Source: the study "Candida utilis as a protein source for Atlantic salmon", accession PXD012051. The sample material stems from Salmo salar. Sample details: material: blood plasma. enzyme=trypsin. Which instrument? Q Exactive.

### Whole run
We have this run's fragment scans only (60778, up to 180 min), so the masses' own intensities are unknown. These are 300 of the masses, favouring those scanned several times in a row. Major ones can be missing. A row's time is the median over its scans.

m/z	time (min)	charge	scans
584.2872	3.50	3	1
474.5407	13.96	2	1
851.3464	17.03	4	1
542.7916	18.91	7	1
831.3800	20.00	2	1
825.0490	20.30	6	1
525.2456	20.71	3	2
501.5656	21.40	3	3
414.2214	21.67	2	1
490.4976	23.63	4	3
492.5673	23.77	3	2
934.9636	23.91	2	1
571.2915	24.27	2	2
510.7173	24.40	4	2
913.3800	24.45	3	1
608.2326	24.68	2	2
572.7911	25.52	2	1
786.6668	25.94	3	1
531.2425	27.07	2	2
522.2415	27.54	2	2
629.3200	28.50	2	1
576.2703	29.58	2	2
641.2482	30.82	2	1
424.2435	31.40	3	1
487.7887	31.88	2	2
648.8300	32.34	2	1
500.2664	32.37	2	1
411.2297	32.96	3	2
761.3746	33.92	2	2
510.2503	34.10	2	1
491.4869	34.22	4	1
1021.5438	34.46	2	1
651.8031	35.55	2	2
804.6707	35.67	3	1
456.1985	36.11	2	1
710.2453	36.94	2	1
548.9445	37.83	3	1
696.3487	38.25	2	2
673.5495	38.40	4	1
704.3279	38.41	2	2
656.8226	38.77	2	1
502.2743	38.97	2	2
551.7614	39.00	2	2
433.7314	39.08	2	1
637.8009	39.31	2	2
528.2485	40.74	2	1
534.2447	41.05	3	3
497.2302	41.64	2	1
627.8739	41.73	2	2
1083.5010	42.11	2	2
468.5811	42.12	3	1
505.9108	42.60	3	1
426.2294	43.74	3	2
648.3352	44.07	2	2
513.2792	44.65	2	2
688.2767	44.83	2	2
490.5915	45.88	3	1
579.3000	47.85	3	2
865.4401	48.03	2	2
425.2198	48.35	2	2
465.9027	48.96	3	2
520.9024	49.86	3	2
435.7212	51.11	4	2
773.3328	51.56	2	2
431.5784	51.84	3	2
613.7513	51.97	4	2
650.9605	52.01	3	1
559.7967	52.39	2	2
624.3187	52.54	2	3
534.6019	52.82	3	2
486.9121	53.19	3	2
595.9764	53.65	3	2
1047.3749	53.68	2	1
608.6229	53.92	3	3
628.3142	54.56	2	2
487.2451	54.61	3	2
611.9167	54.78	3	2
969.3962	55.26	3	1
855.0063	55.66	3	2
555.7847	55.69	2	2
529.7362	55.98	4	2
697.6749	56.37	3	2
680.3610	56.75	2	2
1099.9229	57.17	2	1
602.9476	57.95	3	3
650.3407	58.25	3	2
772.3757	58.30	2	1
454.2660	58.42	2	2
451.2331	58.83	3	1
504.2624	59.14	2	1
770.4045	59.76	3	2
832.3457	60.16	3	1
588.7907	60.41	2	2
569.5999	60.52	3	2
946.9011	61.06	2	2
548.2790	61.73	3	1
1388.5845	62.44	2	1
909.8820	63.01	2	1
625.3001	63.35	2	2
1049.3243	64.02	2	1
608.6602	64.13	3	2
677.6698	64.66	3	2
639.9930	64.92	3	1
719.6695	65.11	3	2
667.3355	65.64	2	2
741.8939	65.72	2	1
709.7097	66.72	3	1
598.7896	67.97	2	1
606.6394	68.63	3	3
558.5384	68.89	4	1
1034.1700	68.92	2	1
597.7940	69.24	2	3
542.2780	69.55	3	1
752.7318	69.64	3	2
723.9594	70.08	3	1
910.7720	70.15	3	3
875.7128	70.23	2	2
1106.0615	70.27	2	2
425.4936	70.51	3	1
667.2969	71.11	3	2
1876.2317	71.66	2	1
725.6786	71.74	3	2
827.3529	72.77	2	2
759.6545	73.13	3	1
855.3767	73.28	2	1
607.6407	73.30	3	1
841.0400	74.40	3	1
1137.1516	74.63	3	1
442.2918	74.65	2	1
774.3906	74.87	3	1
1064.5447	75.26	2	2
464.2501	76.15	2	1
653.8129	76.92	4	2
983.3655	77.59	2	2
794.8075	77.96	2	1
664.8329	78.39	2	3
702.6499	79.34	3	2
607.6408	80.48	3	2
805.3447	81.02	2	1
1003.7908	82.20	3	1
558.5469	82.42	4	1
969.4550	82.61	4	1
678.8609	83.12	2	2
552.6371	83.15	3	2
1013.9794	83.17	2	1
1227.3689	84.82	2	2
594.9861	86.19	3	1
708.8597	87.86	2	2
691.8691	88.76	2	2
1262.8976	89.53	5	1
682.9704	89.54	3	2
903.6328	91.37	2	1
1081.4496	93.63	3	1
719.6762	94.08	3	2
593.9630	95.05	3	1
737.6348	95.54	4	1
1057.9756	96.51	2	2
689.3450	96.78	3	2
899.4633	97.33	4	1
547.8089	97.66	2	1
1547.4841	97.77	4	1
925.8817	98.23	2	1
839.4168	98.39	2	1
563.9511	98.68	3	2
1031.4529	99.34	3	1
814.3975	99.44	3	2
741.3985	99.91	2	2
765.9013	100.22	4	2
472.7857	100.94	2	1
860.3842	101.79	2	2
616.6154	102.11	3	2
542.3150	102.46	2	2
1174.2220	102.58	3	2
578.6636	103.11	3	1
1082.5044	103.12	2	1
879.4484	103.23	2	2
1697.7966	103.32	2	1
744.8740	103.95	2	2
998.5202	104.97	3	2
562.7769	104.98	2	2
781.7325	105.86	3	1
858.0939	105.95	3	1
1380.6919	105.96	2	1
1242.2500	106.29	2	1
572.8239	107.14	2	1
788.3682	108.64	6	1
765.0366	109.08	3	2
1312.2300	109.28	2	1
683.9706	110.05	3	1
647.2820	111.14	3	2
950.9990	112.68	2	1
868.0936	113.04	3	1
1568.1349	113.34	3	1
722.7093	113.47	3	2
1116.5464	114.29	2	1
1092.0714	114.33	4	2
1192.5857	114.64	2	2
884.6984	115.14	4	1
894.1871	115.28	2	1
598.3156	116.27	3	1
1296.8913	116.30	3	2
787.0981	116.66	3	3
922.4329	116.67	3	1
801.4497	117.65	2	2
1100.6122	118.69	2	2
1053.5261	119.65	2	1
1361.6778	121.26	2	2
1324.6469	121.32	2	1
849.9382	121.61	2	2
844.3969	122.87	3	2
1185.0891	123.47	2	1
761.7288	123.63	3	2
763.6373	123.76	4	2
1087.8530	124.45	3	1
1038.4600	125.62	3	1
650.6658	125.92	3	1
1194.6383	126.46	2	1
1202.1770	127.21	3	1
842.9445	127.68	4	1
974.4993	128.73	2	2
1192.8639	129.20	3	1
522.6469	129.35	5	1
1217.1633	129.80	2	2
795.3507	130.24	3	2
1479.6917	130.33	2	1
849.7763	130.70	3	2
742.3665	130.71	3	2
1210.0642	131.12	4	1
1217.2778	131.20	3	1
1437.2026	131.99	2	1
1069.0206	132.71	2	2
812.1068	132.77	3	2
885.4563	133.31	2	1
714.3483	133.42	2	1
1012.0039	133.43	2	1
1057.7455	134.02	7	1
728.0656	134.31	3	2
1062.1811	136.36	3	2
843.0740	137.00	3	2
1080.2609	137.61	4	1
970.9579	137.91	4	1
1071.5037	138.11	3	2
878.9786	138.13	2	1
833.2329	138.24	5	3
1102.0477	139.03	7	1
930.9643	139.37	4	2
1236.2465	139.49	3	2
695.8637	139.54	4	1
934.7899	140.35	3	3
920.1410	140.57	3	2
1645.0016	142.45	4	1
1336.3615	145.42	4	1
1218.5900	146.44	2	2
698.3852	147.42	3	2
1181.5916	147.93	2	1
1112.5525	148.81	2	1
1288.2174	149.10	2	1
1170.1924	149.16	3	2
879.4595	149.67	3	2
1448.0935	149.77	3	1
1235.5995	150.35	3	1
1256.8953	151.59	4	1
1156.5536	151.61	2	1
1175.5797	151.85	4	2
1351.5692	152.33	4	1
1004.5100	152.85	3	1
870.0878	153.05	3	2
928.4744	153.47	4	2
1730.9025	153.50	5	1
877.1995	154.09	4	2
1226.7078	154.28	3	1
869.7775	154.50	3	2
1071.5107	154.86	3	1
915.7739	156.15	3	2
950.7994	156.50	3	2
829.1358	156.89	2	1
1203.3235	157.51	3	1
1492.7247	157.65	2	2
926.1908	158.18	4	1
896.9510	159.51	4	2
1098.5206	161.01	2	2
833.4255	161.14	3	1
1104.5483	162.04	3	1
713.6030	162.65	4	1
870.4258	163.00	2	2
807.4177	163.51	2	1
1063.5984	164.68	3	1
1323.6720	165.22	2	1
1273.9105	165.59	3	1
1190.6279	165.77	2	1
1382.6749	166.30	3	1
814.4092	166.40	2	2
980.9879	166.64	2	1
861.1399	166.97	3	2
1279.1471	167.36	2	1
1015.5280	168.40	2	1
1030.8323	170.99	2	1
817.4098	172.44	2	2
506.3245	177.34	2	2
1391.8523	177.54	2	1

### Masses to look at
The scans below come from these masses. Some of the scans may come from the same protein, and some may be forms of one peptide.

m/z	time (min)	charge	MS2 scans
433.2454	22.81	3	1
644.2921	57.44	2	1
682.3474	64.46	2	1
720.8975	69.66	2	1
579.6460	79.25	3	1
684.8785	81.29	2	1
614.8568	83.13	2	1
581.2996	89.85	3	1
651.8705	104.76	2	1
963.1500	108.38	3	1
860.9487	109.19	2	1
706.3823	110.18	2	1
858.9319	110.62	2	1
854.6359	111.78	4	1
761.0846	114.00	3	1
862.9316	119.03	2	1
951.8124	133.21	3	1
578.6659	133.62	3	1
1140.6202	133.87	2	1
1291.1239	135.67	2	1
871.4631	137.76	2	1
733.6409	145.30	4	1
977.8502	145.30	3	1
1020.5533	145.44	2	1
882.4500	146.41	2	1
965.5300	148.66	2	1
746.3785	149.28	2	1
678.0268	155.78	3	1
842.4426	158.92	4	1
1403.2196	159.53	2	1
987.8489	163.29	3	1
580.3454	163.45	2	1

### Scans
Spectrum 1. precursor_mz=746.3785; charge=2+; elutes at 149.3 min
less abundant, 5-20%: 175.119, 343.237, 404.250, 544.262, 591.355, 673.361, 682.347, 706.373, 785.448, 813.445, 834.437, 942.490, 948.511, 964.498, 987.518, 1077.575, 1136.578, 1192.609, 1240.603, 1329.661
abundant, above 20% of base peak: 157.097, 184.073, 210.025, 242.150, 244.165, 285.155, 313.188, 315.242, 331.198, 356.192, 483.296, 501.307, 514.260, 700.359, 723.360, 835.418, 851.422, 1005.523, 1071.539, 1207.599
Peaks accounted for: y2 +PK 244.165 | y3 +S 331.198 | y5 +LF 591.355 | y6 +D 706.373 | y7 +E 835.418 | y8 +L 948.511 | y9 +G 1005.523 | y10 +M 1136.578 | y11 +A 1207.599 | b1 +[+43.0058]-L 157.097 | b2 +Q 285.155 | b3 +A 356.192 | b5 +MG 544.262 | y3-H2O 313.188 | y9-H2O 987.518
Best candidate: [+43.0058]-LQAMGLEDLFSPK
ID confidence: high, 90%

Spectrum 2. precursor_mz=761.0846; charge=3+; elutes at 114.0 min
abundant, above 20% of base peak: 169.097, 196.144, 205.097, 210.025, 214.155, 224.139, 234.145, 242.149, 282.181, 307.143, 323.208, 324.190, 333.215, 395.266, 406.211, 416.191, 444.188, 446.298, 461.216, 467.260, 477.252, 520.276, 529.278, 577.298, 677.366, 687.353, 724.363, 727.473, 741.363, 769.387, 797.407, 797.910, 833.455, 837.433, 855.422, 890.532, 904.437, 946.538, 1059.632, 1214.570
Peaks accounted for: y2 +SK 234.145 | y3 +V 333.215 | y4 +L 446.298 | y7 +PAI 727.473 | y8 +Y 890.532 | b2 +QI 242.149 | b2-H2O 224.139 | b3-H2O 323.208 | b3-NH3 324.190 | b7-H2O 837.433 | b12-H2O 2+ 687.353 | b13-NH3 2+ 769.387 | a2 214.155 | int. PAI 282.181 | int. PAIL 395.266
Best candidate: QIVFYFGHGTLQYPAILVSK
ID confidence: high, 90%
Further peaks fit a co-eluting peptide: FGANAILGVSLAVC[+57.0215]K, 2+, precursor 760.42. Ions: b2 205.097 | y2 307.143 | y3 406.211 | b5 461.216 | y4 477.252 | y6 677.366 | y8 833.455 | y9 946.538

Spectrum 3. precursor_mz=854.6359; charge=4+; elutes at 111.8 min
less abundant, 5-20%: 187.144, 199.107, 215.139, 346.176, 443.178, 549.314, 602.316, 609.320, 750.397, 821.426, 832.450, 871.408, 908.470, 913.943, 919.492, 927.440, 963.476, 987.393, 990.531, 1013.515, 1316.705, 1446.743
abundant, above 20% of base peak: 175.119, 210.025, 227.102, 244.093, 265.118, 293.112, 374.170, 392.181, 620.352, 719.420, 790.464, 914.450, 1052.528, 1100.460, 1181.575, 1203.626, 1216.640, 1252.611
Peaks accounted for: y1 +R 175.119 | y4 +NFL 549.314 | y5 +A 620.352 | y6 +V 719.420 | y7 +A 790.464 | y8 +E 919.492 | y9 +A 990.531 | y11 +PE 1216.640 | b9 987.393 | b10 +I 1100.460 | int. FPE 374.170 | int. PESE 443.178
Best candidate: GASNRPC[+57.0215]DEIYC[+57.0215]GQFPESEPEAEAVANFLR picked at isotope +2
ID confidence: high, 90%

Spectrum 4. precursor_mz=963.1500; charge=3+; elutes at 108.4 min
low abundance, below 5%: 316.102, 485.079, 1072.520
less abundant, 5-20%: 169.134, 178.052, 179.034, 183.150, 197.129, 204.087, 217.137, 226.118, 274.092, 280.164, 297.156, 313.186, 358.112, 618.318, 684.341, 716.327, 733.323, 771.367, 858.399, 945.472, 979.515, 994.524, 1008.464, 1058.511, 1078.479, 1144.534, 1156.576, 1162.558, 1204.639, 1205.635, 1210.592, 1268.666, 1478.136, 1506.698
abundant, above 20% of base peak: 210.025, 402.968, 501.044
Peaks accounted for: y6 684.341 | y7 +S 771.367 | y8 +S 858.399 | y10 +SI 1058.511 | y12 +PI 1268.666 | b3 +QLA 313.186 | b12-H2O 2+ 618.318
Best candidate: QLAQGKPSESNIFMSPISISSAFAM[+15.9949]TK picked at isotope +1
ID confidence: low, 55%

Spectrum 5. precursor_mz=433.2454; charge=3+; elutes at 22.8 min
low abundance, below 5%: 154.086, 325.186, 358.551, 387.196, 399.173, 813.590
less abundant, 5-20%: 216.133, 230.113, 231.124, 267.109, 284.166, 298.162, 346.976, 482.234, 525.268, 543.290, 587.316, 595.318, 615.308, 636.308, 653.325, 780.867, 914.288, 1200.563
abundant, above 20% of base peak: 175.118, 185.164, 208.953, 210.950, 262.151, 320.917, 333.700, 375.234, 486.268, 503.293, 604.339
Peaks accounted for: y1 +R 175.118 | y2 +S 262.151 | y3 +L 375.234 | y4 +Q 503.293 | y5 +T 604.339 | b2 +SK 216.133 | b4 +HE 482.234 | b5 +L 595.318 | b5 2+ 298.162 | y4-NH3 486.268 | y5-NH3 587.316 | int. TQ 230.113 | int. HE 267.109
Best candidate: SKHELVTQLSR
ID confidence: very high, 99%

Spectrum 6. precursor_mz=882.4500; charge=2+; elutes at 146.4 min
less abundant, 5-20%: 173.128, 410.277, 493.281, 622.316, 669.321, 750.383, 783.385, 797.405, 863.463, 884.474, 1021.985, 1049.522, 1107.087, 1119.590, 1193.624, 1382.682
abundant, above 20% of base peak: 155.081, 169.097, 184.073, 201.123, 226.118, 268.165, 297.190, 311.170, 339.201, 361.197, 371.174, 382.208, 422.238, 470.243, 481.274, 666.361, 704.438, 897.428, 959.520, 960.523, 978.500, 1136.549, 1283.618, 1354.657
Peaks accounted for: y3 +FQK 422.238 | y4 +A 493.281 | y5 +E 622.316 | y6 +Q 750.383 | y7 +I 863.463 | y8 +D 978.500 | y9 +A 1049.522 | y10 +S 1136.549 | y11 +F 1283.618 | y12 +V 1382.682 | b3 +[+43.0058]-LGP 311.170 | b4 +A 382.208 | b5 +V 481.274 | int. GPA 226.118 | int. PAV 268.165
Best candidate: [+43.0058]-LGPAVFSADIQEAFQK
ID confidence: high, 85%

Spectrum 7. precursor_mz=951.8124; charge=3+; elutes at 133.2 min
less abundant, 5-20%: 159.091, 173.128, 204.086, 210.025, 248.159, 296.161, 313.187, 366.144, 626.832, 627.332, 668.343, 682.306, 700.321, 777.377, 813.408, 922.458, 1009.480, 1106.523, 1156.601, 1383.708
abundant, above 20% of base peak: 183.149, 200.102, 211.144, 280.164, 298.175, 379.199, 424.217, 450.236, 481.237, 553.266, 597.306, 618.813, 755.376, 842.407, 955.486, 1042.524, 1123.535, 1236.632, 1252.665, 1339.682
Peaks accounted for: y2 +TK 248.159 | y3 +M 379.199 | y4 +A 450.236 | y5 +F 597.306 | y6 +A 668.343 | y7 +S 755.376 | y8 +S 842.407 | y9 +I 955.486 | y10 +S 1042.524 | y12 +PI 1252.665 | y12 2+ 626.832 | y13 +S 1339.682 | b3 +[-17.0265]-QLA 296.161 | b4 +Q 424.217 | b5 +G 481.237 | b9 922.458 | b10 +S 1009.480 | b11 +N 1123.535 | b12 +I 1236.632 | b12 2+ 618.813 | b13 +F 1383.708 | b11-NH3 1106.523 | b11-H2O 2+ 553.266 | int. PI-CO 183.149 | int. AQ 200.102 | int. PI 211.144 | int. SPI-H2O 280.164 | int. SPI 298.175 | int. LAQ 313.187 | int. FMS 366.144
Best candidate: [-17.0265]-QLAQGKPSESNIFMSPISISSAFAMTK
ID confidence: very high, 99%

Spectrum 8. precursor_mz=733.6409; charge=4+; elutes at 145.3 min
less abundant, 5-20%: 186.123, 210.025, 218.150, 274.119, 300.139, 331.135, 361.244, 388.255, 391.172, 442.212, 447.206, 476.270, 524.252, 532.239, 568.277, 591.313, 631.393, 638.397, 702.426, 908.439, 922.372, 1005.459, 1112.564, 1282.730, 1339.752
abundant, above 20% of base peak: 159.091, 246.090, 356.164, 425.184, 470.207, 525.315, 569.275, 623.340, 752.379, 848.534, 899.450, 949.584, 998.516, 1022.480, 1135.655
Peaks accounted for: y2 +AK 218.150 | y4 +GL 388.255 | y5 +H 525.315 | y6 +L 638.397 | y8 +PL 848.534 | y9 +T 949.584 | y10 +W 1135.655 | y11 +F 1282.730 | y12 +G 1339.752 | b5 591.313 | b8 +STE 908.439 | b9 +N 1022.480 | b9-NH3 1005.459 | int. SW 274.119 | int. PLLHGL 631.393 | imm(W) 159.091
Best candidate: KDSFISTENLLASWGFWTPLLHGLAK
ID confidence: very high, 99%

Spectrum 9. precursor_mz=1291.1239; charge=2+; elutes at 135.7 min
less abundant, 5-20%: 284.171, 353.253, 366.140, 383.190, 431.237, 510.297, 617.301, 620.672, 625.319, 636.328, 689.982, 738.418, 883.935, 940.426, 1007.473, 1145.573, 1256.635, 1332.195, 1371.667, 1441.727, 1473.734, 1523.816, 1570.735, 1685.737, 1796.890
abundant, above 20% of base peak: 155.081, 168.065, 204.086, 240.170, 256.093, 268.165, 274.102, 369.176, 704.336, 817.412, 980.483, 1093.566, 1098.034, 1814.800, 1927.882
Peaks accounted for: y2 +HK 284.171 | y3 +F 431.237 | y5 +DA 617.301 | y6 +S 704.336 | y7 +I 817.412 | y8 +Y 980.483 | y9 +L 1093.566 | y10 +Y 1256.635 | y12 +AN 1441.727 | y13 +E 1570.735 | y15 +ED 1814.800 | y16 +L 1927.882 | y19 2+ +PGI 1098.034 | b3 +DAS 274.102 | y20-H2O 2+ 1145.573 | b3-H2O 256.093 | b4-H2O 369.176 | b7-H2O 636.328 | int. PG 155.081 | int. LPG 268.165 | int. PGILED 625.319
Best candidate: DASLPGILEDEANYLYISDAFHK
ID confidence: very high, 99%

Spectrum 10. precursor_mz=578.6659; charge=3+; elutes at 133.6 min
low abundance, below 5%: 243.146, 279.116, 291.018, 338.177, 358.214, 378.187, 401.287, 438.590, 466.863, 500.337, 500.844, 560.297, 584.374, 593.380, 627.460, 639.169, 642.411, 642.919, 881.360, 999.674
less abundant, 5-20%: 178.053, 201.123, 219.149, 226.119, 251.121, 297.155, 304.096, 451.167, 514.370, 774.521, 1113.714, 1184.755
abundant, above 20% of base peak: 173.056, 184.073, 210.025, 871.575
Peaks accounted for: y3 +LIR 401.287 | y4 +L 514.370 | y5 +L 627.460 | y6 +F 774.521 | y7 +P 871.575 | y8 +K 999.674 | y8 2+ 500.337 | y9 +N 1113.714 | y10 +A 1184.755 | y11 2+ +V 642.411 | b1 +[+43.0058]-E 173.056 | b2 +M 304.096 | b3 +F 451.167 | y10-NH3 2+ 584.374 | int. NK 243.146 | int. MF-CO 251.121 | int. MF 279.116 | int. PFL 358.214 | int. MFV 378.187
Best candidate: [+43.0058]-EMFVANKPFLLLIR
ID confidence: high, 90%

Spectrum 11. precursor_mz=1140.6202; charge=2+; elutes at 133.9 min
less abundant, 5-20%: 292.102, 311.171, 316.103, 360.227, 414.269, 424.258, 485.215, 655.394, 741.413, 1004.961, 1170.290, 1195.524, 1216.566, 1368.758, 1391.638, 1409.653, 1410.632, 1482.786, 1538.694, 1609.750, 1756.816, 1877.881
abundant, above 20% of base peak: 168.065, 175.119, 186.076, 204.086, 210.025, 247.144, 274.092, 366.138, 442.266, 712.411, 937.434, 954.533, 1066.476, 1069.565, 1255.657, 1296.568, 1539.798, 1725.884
Peaks accounted for: y1 +R 175.119 | y6 655.394 | y7 +G 712.411 | y9 +EI 954.533 | y10 +D 1069.565 | y12 +SV 1255.657 | y13 +I 1368.758 | y14 +N 1482.786 | y15 +G 1539.798 | y16 +W 1725.884 | b5 442.266 | b5-H2O 424.258 | a5 414.269
Best candidate: SAILGLWGNISVDEIGPQALAR
ID confidence: very high, 98%

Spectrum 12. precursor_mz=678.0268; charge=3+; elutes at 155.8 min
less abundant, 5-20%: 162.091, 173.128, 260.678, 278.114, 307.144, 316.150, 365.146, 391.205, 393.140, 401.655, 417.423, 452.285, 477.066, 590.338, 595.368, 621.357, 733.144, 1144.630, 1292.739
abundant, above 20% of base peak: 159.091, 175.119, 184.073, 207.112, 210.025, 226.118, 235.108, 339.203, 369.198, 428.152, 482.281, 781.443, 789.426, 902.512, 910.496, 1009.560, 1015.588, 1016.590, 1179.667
Peaks accounted for: y1 +R 175.119 | y3 +GH 369.198 | y4 +L 482.281 | y5 +I 595.368 | y6 +W 781.443 | y7 +E 910.496 | y8 +V 1009.560 | y10 +GI 1179.667 | y10 2+ 590.338 | y11 +I 1292.739 | b2 +FS 235.108 | a2 207.112 | int. GGY 278.114 | int. SLD 316.150 | int. DGGY 393.140 | imm(W) 159.091
Best candidate: FSLDGGYIGIVEWILGHR
ID confidence: very high, 99%

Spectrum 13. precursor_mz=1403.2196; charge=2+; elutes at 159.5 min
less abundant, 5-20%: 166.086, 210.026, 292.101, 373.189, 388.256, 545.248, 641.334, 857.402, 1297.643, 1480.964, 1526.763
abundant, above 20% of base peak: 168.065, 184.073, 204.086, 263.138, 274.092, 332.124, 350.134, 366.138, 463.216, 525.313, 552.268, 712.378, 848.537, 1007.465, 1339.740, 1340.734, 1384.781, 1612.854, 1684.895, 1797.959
Peaks accounted for: y4 388.256 | y5 +H 525.313 | y8 +PLL 848.537 | y12 1339.740 | y14 +SW 1612.854 | b3 +DSF 350.134 | b4 +I 463.216 | b9 1007.465 | b3-H2O 332.124 | y12 M+1 1340.734
Best candidate: DSFISTENLLASWGFWTPLLHGLAK picked at isotope +2
ID confidence: moderate, 80%
Other candidates: DSFISTEN[+0.9840]LLASWGFWTPLLHGLAK picked at isotope +1 (very low, 5%)
The extra dalton could be deamidation or an isotope peak.

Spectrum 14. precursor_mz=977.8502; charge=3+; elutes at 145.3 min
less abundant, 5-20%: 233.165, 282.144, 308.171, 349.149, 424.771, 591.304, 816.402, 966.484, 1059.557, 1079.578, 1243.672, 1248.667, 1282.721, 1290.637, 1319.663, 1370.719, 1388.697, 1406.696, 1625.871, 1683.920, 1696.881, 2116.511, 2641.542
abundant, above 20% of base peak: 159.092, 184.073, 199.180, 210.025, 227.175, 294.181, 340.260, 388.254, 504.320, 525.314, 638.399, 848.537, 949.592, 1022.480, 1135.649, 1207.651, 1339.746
The same neutral mass as scan 8, in a different charge state and at about the same time. The peaks in common include scan 8's y4, y5, y6, y8, y9, y10, y11 and y12.
Peaks accounted for: y4 388.254 | y5 +H 525.314 | y6 +L 638.399 | y8 +PL 848.537 | y8 2+ 424.771 | y9 +T 949.592 | y10 +W 1135.649 | y11 +F 1282.721 | y12 +G 1339.746 | y15 +ASW 1683.920 | b5 591.304 | b9 1022.480 | b11 +LL 1248.667 | b12 +A 1319.663 | b13 +S 1406.696 | b13-H2O 1388.697 | b15-H2O 2+ 816.402 | int. LL-CO 199.180 | int. LL 227.175 | int. LHG 308.171 | imm(W) 159.092
Best candidate: KDSFISTENLLASWGFWTPLLHGLAK
ID confidence: very high, 99%

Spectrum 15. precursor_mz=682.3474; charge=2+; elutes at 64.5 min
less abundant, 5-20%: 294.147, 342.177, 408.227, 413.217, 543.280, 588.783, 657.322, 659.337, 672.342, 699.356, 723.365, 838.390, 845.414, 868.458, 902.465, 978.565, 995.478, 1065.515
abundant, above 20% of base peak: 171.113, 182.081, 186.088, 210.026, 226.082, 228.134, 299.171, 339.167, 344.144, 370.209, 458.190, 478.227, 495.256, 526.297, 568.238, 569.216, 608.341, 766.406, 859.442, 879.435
Peaks accounted for: y1 +Y 182.081 | y4 +KNA 495.256 | y5 +I 608.341 | y6 +D 723.365 | y7 +D 838.390 | y9 +NL 1065.515 | b2 +AV 171.113 | b3 +Q 299.171 | b4 +N 413.217 | b5 +L 526.297 | y4-NH3 478.227 | y10-NH3 2+ 588.783 | int. VQN 342.177 | int. LDD 344.144 | int. NLDD 458.190
Best candidate: AVQNLDDIKNAY
ID confidence: very high, 99%

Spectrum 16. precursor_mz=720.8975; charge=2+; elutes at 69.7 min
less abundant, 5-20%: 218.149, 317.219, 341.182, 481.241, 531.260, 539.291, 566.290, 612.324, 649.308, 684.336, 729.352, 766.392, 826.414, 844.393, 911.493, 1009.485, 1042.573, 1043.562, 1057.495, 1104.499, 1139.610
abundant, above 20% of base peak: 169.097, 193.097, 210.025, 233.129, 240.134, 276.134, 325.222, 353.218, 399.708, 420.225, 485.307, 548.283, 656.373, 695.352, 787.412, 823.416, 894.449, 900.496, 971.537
Peaks accounted for: y2 +AK 218.149 | y3 +V 317.219 | y5 +PA 485.307 | y7 +GN 656.373 | y8 +M 787.412 | y9 +I 900.496 | y10 +A 971.537 | y11 +A 1042.573 | y13-NH3 2+ 612.324 | int. PAA 240.134 | int. TPAA 341.182 | int. PAAI 353.218
Best candidate: LSTPAAIMGNPAVAK
ID confidence: very high, 99%

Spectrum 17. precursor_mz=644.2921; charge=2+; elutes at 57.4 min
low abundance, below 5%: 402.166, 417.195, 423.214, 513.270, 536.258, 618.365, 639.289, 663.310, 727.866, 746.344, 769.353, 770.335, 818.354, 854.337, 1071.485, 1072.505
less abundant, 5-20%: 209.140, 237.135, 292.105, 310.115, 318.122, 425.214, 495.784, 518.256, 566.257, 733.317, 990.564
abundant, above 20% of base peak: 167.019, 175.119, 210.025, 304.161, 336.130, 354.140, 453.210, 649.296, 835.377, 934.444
Peaks accounted for: y1 +R 175.119 | y2 +E 304.161 | y4 +VD 518.256 | y5 +M 649.296 | y6 +W 835.377 | y7 +V 934.444 | y8 2+ +H 536.258 | b3 +DTH 354.140 | b4 +V 453.210 | b5 +W 639.289 | b6 +M 770.335 | y3-NH3 402.166 | y6-NH3 818.354 | b3-H2O 336.130 | a4 425.214 | int. HV-CO 209.140 | int. HV 237.135 | int. VWM 417.195 | int. HVW 423.214
Best candidate: DTHVWMVDER
ID confidence: very high, 99%

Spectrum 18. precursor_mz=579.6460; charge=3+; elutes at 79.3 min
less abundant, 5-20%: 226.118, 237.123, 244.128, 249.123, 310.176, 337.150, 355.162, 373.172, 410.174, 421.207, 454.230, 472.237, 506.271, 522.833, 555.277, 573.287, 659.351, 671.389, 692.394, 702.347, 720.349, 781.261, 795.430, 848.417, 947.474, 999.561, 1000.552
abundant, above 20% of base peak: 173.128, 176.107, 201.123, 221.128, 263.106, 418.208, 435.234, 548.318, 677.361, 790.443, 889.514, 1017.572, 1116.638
Peaks accounted for: y3 +PYR 435.234 | y4 +L 548.318 | y5 +E 677.361 | y6 +L 790.443 | y7 +V 889.514 | y8 +Q 1017.572 | y9 +V 1116.638 | y13 2+ 795.430 | b2 +FT 249.123 | b6 720.349 | b7 +Q 848.417 | b8 +V 947.474 | y3-NH3 418.208 | y5-H2O 659.351 | y8-H2O 999.561 | y8-NH3 1000.552 | b6-H2O 702.347 | a2 221.128 | int. DK 244.128 | int. EDK-H2O 355.162 | int. EDK 373.172 | int. EDKV 472.237
Best candidate: FTEDKVQVLELPYR
ID confidence: very high, 99%

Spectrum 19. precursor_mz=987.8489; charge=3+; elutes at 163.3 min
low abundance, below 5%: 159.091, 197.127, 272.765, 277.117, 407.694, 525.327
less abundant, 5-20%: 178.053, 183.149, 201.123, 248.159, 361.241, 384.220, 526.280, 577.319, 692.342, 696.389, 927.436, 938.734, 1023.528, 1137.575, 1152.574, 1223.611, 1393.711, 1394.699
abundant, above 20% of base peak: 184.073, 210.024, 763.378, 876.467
Peaks accounted for: y2 +TK 248.159 | y3 +L 361.241 | y5 +TD 577.319 | y6 +D 692.342 | y7 +A 763.378 | y8 +L 876.467 | y9 +F 1023.528 | y10 +E 1152.574 | y11 +A 1223.611 | y13 +GL 1393.711 | b8 927.436 | b10 +PL 1137.575 | int. LS 201.123 | int. EF 277.117 | int. PLLSD 526.280
Best candidate: FSYSTDLLPLLSDLGLAEFLADTDLTK picked at isotope +3
ID confidence: high, 90%

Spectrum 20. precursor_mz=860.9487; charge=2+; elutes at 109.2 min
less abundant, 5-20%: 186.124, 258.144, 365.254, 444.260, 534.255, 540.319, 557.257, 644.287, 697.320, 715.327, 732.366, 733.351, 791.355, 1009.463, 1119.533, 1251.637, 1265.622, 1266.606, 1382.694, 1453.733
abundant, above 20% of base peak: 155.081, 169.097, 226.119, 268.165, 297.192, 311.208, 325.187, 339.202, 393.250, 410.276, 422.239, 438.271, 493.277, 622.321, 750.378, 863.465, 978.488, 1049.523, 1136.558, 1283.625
Against scan 6, this peptide measures about 43.00 Da lighter. Shared peaks include scan 6's y5, y6, y7, y8, y9, y10, y11 and y12. Moved by the same mass: scan 6's b3 to 268.165, b4 to 339.202, b5 to 438.271.
Peaks accounted for: y3 +FQK 422.239 | y4 +A 493.277 | y5 +E 622.321 | y6 +Q 750.378 | y7 +I 863.465 | y8 +D 978.488 | y9 +A 1049.523 | y10 +S 1136.558 | y11 +F 1283.625 | y12 +V 1382.694 | y13 +A 1453.733 | b3 +LGP 268.165 | b4 +A 339.202 | b5 +V 438.271 | y2-NH3 258.144 | y6-H2O 732.366 | y6-NH3 733.351 | y10-NH3 1119.533 | y11-H2O 1265.622 | y11-NH3 1266.606 | a4 311.208 | a5 410.276 | int. GP 155.081 | int. PA 169.097 | int. GPA 226.119 | int. GPAV 325.187
Best candidate: LGPAVFSADIQEAFQK
ID confidence: very high, 99%

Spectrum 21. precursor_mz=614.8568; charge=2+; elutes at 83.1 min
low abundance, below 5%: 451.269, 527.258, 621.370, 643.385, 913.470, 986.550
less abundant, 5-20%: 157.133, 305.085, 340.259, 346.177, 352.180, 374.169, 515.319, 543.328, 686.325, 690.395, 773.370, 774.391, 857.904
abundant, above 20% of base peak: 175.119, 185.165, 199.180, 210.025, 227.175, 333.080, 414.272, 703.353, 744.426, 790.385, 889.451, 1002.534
Peaks accounted for: y1 +R 175.119 | y5 703.353 | y5 2+ 352.180 | y6 +S 790.385 | y7 +V 889.451 | y8 +I 1002.534 | b2 +LL 227.175 | b3 +I 340.259 | y5-NH3 686.325 | a2 199.180
Best candidate: LLIVSPW[+15.9949]TQR
ID confidence: low, 55%
Other candidates: LLIVSP[+15.9949]WTQR (very low, 15%)
The peaks do not settle the modification site.

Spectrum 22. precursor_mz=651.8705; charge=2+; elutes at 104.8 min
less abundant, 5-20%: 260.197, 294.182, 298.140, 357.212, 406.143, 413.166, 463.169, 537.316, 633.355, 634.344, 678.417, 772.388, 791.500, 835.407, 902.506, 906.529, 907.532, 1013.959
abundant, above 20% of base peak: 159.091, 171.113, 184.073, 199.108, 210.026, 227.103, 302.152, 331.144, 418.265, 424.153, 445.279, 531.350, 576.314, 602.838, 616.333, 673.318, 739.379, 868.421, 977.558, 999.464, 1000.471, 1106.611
Peaks accounted for: y2 +LK 260.197 | y4 +SA 418.265 | y5 +I 531.350 | y6 +F 678.417 | y7 +L 791.500 | y8 +D 906.529 | y9 +A 977.558 | y10 +E 1106.611 | b7 772.388 | y8 M+1 907.532
Best candidate: VPEADLFISALK
ID confidence: very high, 99%

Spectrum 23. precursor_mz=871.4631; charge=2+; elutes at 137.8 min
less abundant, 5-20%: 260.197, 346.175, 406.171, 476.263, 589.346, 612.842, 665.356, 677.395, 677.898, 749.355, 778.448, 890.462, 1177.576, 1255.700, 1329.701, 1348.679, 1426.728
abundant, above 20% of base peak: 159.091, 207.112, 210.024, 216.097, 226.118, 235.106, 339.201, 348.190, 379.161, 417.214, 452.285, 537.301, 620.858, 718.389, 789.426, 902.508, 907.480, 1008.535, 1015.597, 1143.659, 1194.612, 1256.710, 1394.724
Peaks accounted for: y2 +IK 260.197 | y4 +NY 537.301 | y5 +Q 665.356 | y6 +L 778.448 | y7 +E 907.480 | y8 +T 1008.535 | y9 +W 1194.612 | y11 +SI 1394.724 | b2 +AY 235.106 | b3 +L 348.190 | y7-NH3 890.462 | y9-NH3 1177.576 | b4-H2O 417.214 | a2 207.112 | int. QNY 406.171 | imm(W) 159.091
Best candidate: AYLSIWTELQNYIK
ID confidence: very high, 99%

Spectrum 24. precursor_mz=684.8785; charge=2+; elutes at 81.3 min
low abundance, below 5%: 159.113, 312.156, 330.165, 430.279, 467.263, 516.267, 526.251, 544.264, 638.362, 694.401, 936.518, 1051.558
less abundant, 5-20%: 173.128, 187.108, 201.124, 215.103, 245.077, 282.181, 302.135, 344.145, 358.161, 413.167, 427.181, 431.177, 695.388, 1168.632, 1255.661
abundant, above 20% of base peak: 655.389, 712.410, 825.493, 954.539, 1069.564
Relative to scan 11, this peptide measures about 911.48 Da lighter. The peaks in common include scan 11's y6, y7, y9, y10 and y12.
Peaks accounted for: y4 430.279 | y6 +PQ 655.389 | y7 +G 712.410 | y8 +I 825.493 | y9 +E 954.539 | y10 +D 1069.564 | y11 +V 1168.632 | y12 +S 1255.661 | b2 +IS 201.124 | b5 +VDE 544.264 | y6-NH3 638.362 | y7-NH3 695.388 | y9-H2O 936.518 | y10-H2O 1051.558 | b3-H2O 282.181 | b5-H2O 526.251 | a2 173.128 | a5 516.267 | int. SV-CO 159.113 | int. SV 187.108 | int. VD 215.103 | int. DE 245.077 | int. SVD 302.135 | int. VDE 344.145 | int. DEI 358.161 | int. SVDE 431.177
Best candidate: ISVDEIGPQALAR
ID confidence: very high, 99%

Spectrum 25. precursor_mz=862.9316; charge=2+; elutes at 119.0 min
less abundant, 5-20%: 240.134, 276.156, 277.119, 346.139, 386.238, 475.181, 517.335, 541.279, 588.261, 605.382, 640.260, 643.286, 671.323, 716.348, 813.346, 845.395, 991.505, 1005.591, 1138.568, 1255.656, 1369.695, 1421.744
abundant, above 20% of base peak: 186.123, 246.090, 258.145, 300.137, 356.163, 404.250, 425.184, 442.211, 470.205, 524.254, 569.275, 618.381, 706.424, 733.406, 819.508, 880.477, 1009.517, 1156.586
Peaks accounted for: y2 +EK 276.156 | y3 +K 404.250 | y4 +I 517.335 | y5 +T 618.381 | y6 +D 733.406 | y7 +F 880.477 | y8 +E 1009.517 | y9 +F 1156.586 | y10 +V 1255.656 | y11 +N 1369.695 | b3 +[-17.0265]-QIM 356.163 | b4 +N 470.205 | b5 +V 569.275 | b6 +F 716.348 | y2-H2O 258.145 | y3-H2O 386.238 | y8-H2O 991.505 | y9-H2O 1138.568 | a4 442.211 | a5 541.279 | int. MN 246.090 | int. FE 277.119
Best candidate: [-17.0265]-QIMNVFEFDTIKEK
ID confidence: very high, 99%

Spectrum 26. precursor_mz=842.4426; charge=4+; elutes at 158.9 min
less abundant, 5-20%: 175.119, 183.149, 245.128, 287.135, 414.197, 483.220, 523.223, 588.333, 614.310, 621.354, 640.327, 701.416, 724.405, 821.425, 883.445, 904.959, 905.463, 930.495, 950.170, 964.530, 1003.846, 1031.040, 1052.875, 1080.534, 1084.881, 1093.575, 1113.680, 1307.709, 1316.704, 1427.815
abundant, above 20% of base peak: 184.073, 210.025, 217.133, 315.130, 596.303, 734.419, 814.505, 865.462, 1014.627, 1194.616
Peaks accounted for: y1 +R 175.119 | y6 734.419 | y7 +M 865.462 | y8 +V 964.530 | y9 +E 1093.575 | y10 +T 1194.616 | y11 +L 1307.709 | y27 3+ 1084.881 | a2 183.149
Best candidate: IPFYDQYGVIRDVIQNHLTEVMTLLTMR picked at isotope +1
ID confidence: high, 85%

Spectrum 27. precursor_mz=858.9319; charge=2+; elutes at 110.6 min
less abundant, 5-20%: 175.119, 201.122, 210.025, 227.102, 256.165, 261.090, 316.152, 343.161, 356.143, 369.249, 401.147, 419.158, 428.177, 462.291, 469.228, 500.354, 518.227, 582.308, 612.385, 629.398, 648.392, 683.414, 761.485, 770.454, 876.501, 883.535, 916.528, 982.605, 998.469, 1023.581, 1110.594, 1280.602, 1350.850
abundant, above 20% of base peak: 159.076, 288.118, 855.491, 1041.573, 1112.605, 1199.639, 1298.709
Peaks accounted for: y1 +R 175.119 | y4 +LIV 500.354 | y5 +E 629.398 | y7 +PE 855.491 | y8 +W 1041.573 | y9 +A 1112.605 | y10 +S 1199.639 | y11 +V 1298.709 | b2 +SA 159.076 | b3 +E 288.118 | b4 +M 419.158 | b5 +V 518.227 | b4-H2O 401.147 | int. PE 227.102 | int. EM 261.090 | int. PEE 356.143 | int. PEEL 469.228 | int. PEELI 582.308
Best candidate: SAEMVSAWPEELIVR
ID confidence: very high, 99%
Further peaks fit a co-eluting peptide: DSDC[+57.0215]ESFDLSVTLTK, 2+, precursor 858.88. Ions: y4 462.291 | y6 648.392 | y8 876.501 | y10 1110.594

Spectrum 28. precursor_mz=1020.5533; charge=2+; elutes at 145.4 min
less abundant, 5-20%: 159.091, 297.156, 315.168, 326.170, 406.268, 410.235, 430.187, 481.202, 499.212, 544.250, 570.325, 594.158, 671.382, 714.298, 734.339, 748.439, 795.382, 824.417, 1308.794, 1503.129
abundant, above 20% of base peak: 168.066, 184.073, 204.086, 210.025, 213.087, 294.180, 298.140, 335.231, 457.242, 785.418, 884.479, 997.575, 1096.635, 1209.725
Peaks accounted for: y2 +FK 294.180 | y3 +Y 457.242 | y4 +I 570.325 | y5 +T 671.382 | y6 +N 785.418 | y7 +V 884.479 | y8 +L 997.575 | y9 +V 1096.635 | y10 +L 1209.725 | y11 +V 1308.794 | b4 430.187 | b3-H2O 298.140 | b5-H2O 499.212 | b7-H2O 714.298 | int. SLN-H2O 297.156 | int. SLN 315.168
Best candidate: DSLNSNTVLVLVNTIYFK
ID confidence: very high, 99%

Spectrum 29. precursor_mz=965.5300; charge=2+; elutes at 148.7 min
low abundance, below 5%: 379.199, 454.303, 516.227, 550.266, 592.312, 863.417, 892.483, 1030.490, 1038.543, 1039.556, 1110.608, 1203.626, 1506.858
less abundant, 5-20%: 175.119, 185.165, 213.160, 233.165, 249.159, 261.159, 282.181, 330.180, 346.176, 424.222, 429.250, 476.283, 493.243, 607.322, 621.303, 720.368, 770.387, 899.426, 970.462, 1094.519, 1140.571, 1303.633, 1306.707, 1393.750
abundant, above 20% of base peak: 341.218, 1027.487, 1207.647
Peaks accounted for: y1 +R 175.119 | y8 892.483 | y9 +F 1039.556 | y10 +A 1110.608 | y11 +P 1207.647 | y12 +V 1306.707 | y13 +S 1393.750 | b2 +LF 261.159 | b3 +Y 424.222 | a2 233.165 | int. VI-CO 185.165 | int. VI 213.160 | int. PAFAY 550.266 | int. PAFAYA 621.303
Best candidate: LFYLSVPAFAYAVIAER
ID confidence: very high, 99%

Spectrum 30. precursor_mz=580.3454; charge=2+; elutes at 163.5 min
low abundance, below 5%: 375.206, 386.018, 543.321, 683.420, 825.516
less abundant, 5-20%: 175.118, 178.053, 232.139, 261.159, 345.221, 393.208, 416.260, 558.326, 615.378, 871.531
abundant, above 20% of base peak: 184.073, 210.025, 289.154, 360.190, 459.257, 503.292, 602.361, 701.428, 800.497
Peaks accounted for: y1 +R 175.118 | y2 +G 232.139 | y3 +L 345.221 | y4 +A 416.260 | y5 +S 503.292 | y6 +V 602.361 | y7 +V 701.428 | y8 +V 800.497 | y9 +A 871.531 | b2 +[+27.9949]-FL 289.154 | b3 +A 360.190 | b4 +V 459.257 | b5 +V 558.326 | y7-H2O 683.420 | a2 261.159
Best candidate: [+27.9949]-FLAVVVSALGR
ID confidence: high, 85%

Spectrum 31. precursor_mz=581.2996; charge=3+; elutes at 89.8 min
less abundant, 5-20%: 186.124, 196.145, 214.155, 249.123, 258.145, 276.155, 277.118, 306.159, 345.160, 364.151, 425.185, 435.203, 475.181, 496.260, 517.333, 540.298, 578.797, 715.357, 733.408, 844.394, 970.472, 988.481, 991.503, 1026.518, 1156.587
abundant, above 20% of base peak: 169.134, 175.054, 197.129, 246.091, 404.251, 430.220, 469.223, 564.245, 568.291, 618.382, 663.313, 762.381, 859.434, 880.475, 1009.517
Compared with scan 25, this peptide measures about 17.03 Da heavier. The peaks in common include that scan's y2, y3, y4, y5, y6, y7, y8 and y9.
Peaks accounted for: y2 +EK 276.155 | y3 +K 404.251 | y4 +I 517.333 | y5 +T 618.382 | y6 +D 733.408 | y7 +F 880.475 | y8 +E 1009.517 | y9 +F 1156.587 | y9 2+ 578.797 | y2-H2O 258.145 | y8-H2O 991.503 | y8-H2O 2+ 496.260 | b4-H2O 469.223 | b5-H2O 568.291 | b6-H2O 715.357 | b7-H2O 844.394 | a2 214.155 | int. MNV 345.160 | int. FDT 364.151
Best candidate: QIMNVFEFDTIKEK
ID confidence: very high, 99%

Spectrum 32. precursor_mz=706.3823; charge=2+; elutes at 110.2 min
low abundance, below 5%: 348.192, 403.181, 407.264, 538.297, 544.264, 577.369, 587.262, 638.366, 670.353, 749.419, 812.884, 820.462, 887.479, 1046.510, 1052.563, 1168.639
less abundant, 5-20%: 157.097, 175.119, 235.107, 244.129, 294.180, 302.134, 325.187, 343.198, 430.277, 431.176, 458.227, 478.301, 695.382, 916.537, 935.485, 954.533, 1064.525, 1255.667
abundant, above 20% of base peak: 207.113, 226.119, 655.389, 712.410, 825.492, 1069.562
Against scan 24, the neutral mass is about 43.01 Da heavier. The peaks in common include that scan's y4, y6, y7, y8, y9, y10, y11 and y12. Shifted by that mass: that scan's b2 to 244.129, b5 to 587.262.
Peaks accounted for: y1 +R 175.119 | y4 +ALA 430.277 | y6 +PQ 655.389 | y7 +G 712.410 | y8 +I 825.492 | y9 +E 954.533 | y10 +D 1069.562 | y11 +V 1168.639 | y12 +S 1255.667 | b1 +[+43.0058]-I 157.097 | b2 +S 244.129 | b3 +V 343.198 | b4 +D 458.227 | b5 +E 587.262 | y6-NH3 638.366 | y7-NH3 695.382 | y7-NH3 2+ 348.192 | b2-H2O 226.119 | b3-H2O 325.187 | int. SVD 302.134 | int. SVDE 431.176
Best candidate: [+43.0058]-ISVDEIGPQALAR
ID confidence: high, 85%

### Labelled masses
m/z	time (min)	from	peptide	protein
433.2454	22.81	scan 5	SKHELVTQLSR	GDH/6PGL endoplasmic bifunctional protein (A0A1S3P282)
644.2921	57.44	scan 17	DTHVWMVDER	GDH/6PGL endoplasmic bifunctional protein (A0A1S3P282)
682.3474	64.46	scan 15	AVQNLDDIKNAY	hbb (or a close relative)
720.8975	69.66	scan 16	LSTPAAIMGNPAVAK	hbb (or a close relative)
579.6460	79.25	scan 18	FTEDKVQVLELPYR	antithrombin
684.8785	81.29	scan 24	ISVDEIGPQALAR	hbb (or a close relative)
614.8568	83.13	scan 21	LLIVSPW[+15.9949]TQR (uncertain)	hbb (or a close relative), if the peptide is right
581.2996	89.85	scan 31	QIMNVFEFDTIKEK	antithrombin
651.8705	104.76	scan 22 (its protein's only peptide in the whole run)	VPEADLFISALK	Bifunctional epoxide hydrolase 2 isoform X1 (A0ABM3E855) (rests on one peptide)
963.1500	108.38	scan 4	QLAQGKPSESNIFMSPISISSAFAM[+15.9949]TK picked at isotope +1 (uncertain)	antithrombin, if the peptide is right
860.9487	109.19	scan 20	LGPAVFSADIQEAFQK	a variant or close relative of hbb
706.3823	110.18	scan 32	[+43.0058]-ISVDEIGPQALAR	hbb (or a close relative)
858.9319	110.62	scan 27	SAEMVSAWPEELIVR	GDH/6PGL endoplasmic bifunctional protein (A0A1S3P282)
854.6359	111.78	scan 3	GASNRPC[+57.0215]DEIYC[+57.0215]GQFPESEPEAEAVANFLR picked at isotope +2	Carboxypeptidase B2 (A0A1S3MQX7)
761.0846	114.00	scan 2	QIVFYFGHGTLQYPAILVSK	GDH/6PGL endoplasmic bifunctional protein (A0A1S3P282)
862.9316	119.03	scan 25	[-17.0265]-QIMNVFEFDTIKEK	antithrombin
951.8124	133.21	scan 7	[-17.0265]-QLAQGKPSESNIFMSPISISSAFAMTK	antithrombin
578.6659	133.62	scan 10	[+43.0058]-EMFVANKPFLLLIR	antithrombin
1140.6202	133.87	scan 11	SAILGLWGNISVDEIGPQALAR	a variant or close relative of hbb
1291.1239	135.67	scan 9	DASLPGILEDEANYLYISDAFHK	antithrombin
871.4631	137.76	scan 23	AYLSIWTELQNYIK	CAP1
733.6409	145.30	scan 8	KDSFISTENLLASWGFWTPLLHGLAK	GDH/6PGL endoplasmic bifunctional protein (A0A1S3P282)
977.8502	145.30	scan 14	KDSFISTENLLASWGFWTPLLHGLAK	GDH/6PGL endoplasmic bifunctional protein (A0A1S3P282)
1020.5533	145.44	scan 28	DSLNSNTVLVLVNTIYFK	antithrombin
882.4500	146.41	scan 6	[+43.0058]-LGPAVFSADIQEAFQK	a variant or close relative of hbb
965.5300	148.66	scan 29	LFYLSVPAFAYAVIAER	GDH/6PGL endoplasmic bifunctional protein (A0A1S3P282)
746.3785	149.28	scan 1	[+43.0058]-LQAMGLEDLFSPK	antithrombin
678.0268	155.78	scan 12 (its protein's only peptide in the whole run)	FSLDGGYIGIVEWILGHR	Acid ceramidase (A0A1S3REZ4) (rests on one peptide)
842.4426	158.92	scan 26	IPFYDQYGVIRDVIQNHLTEVMTLLTMR picked at isotope +1	GDH/6PGL endoplasmic bifunctional protein (A0A1S3P282)
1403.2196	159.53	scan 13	DSFISTENLLASWGFWTPLLHGLAK picked at isotope +2 (uncertain)	GDH/6PGL endoplasmic bifunctional protein (A0A1S3P282)
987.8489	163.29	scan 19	FSYSTDLLPLLSDLGLAEFLADTDLTK picked at isotope +3	Pigment epithelium-derived factor (A0A1S3RKU6)
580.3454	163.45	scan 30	[+27.9949]-FLAVVVSALGR	hbb (or a close relative)

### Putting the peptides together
- Scans 1, 7, 9, 10, 18, 25, 28 and 31: 7 peptides of Antithrombin-III (antithrombin, Q9PTA8). These scans cover residues 84-110, 120-133, 224-241, 282-295, 355-390 and 420-433 of its 452 residues. Scan 4 may belong here too.
- Scans 2, 5, 8, 13, 14, 17, 26, 27 and 29: 8 peptides of GDH/6PGL endoplasmic bifunctional protein (LOC106582765, A0A1S3P282). These scans cover residues 147-163, 259-286, 400-419, 474-499, 556-570, 617-626 and 754-764 of its 795 residues.
- Scans 6, 11, 15, 16, 20, 24, 30 and 32: 6 peptides of Hemoglobin subunit beta (hbb, Q91473) or of its close relatives. Scan 21 may belong here too.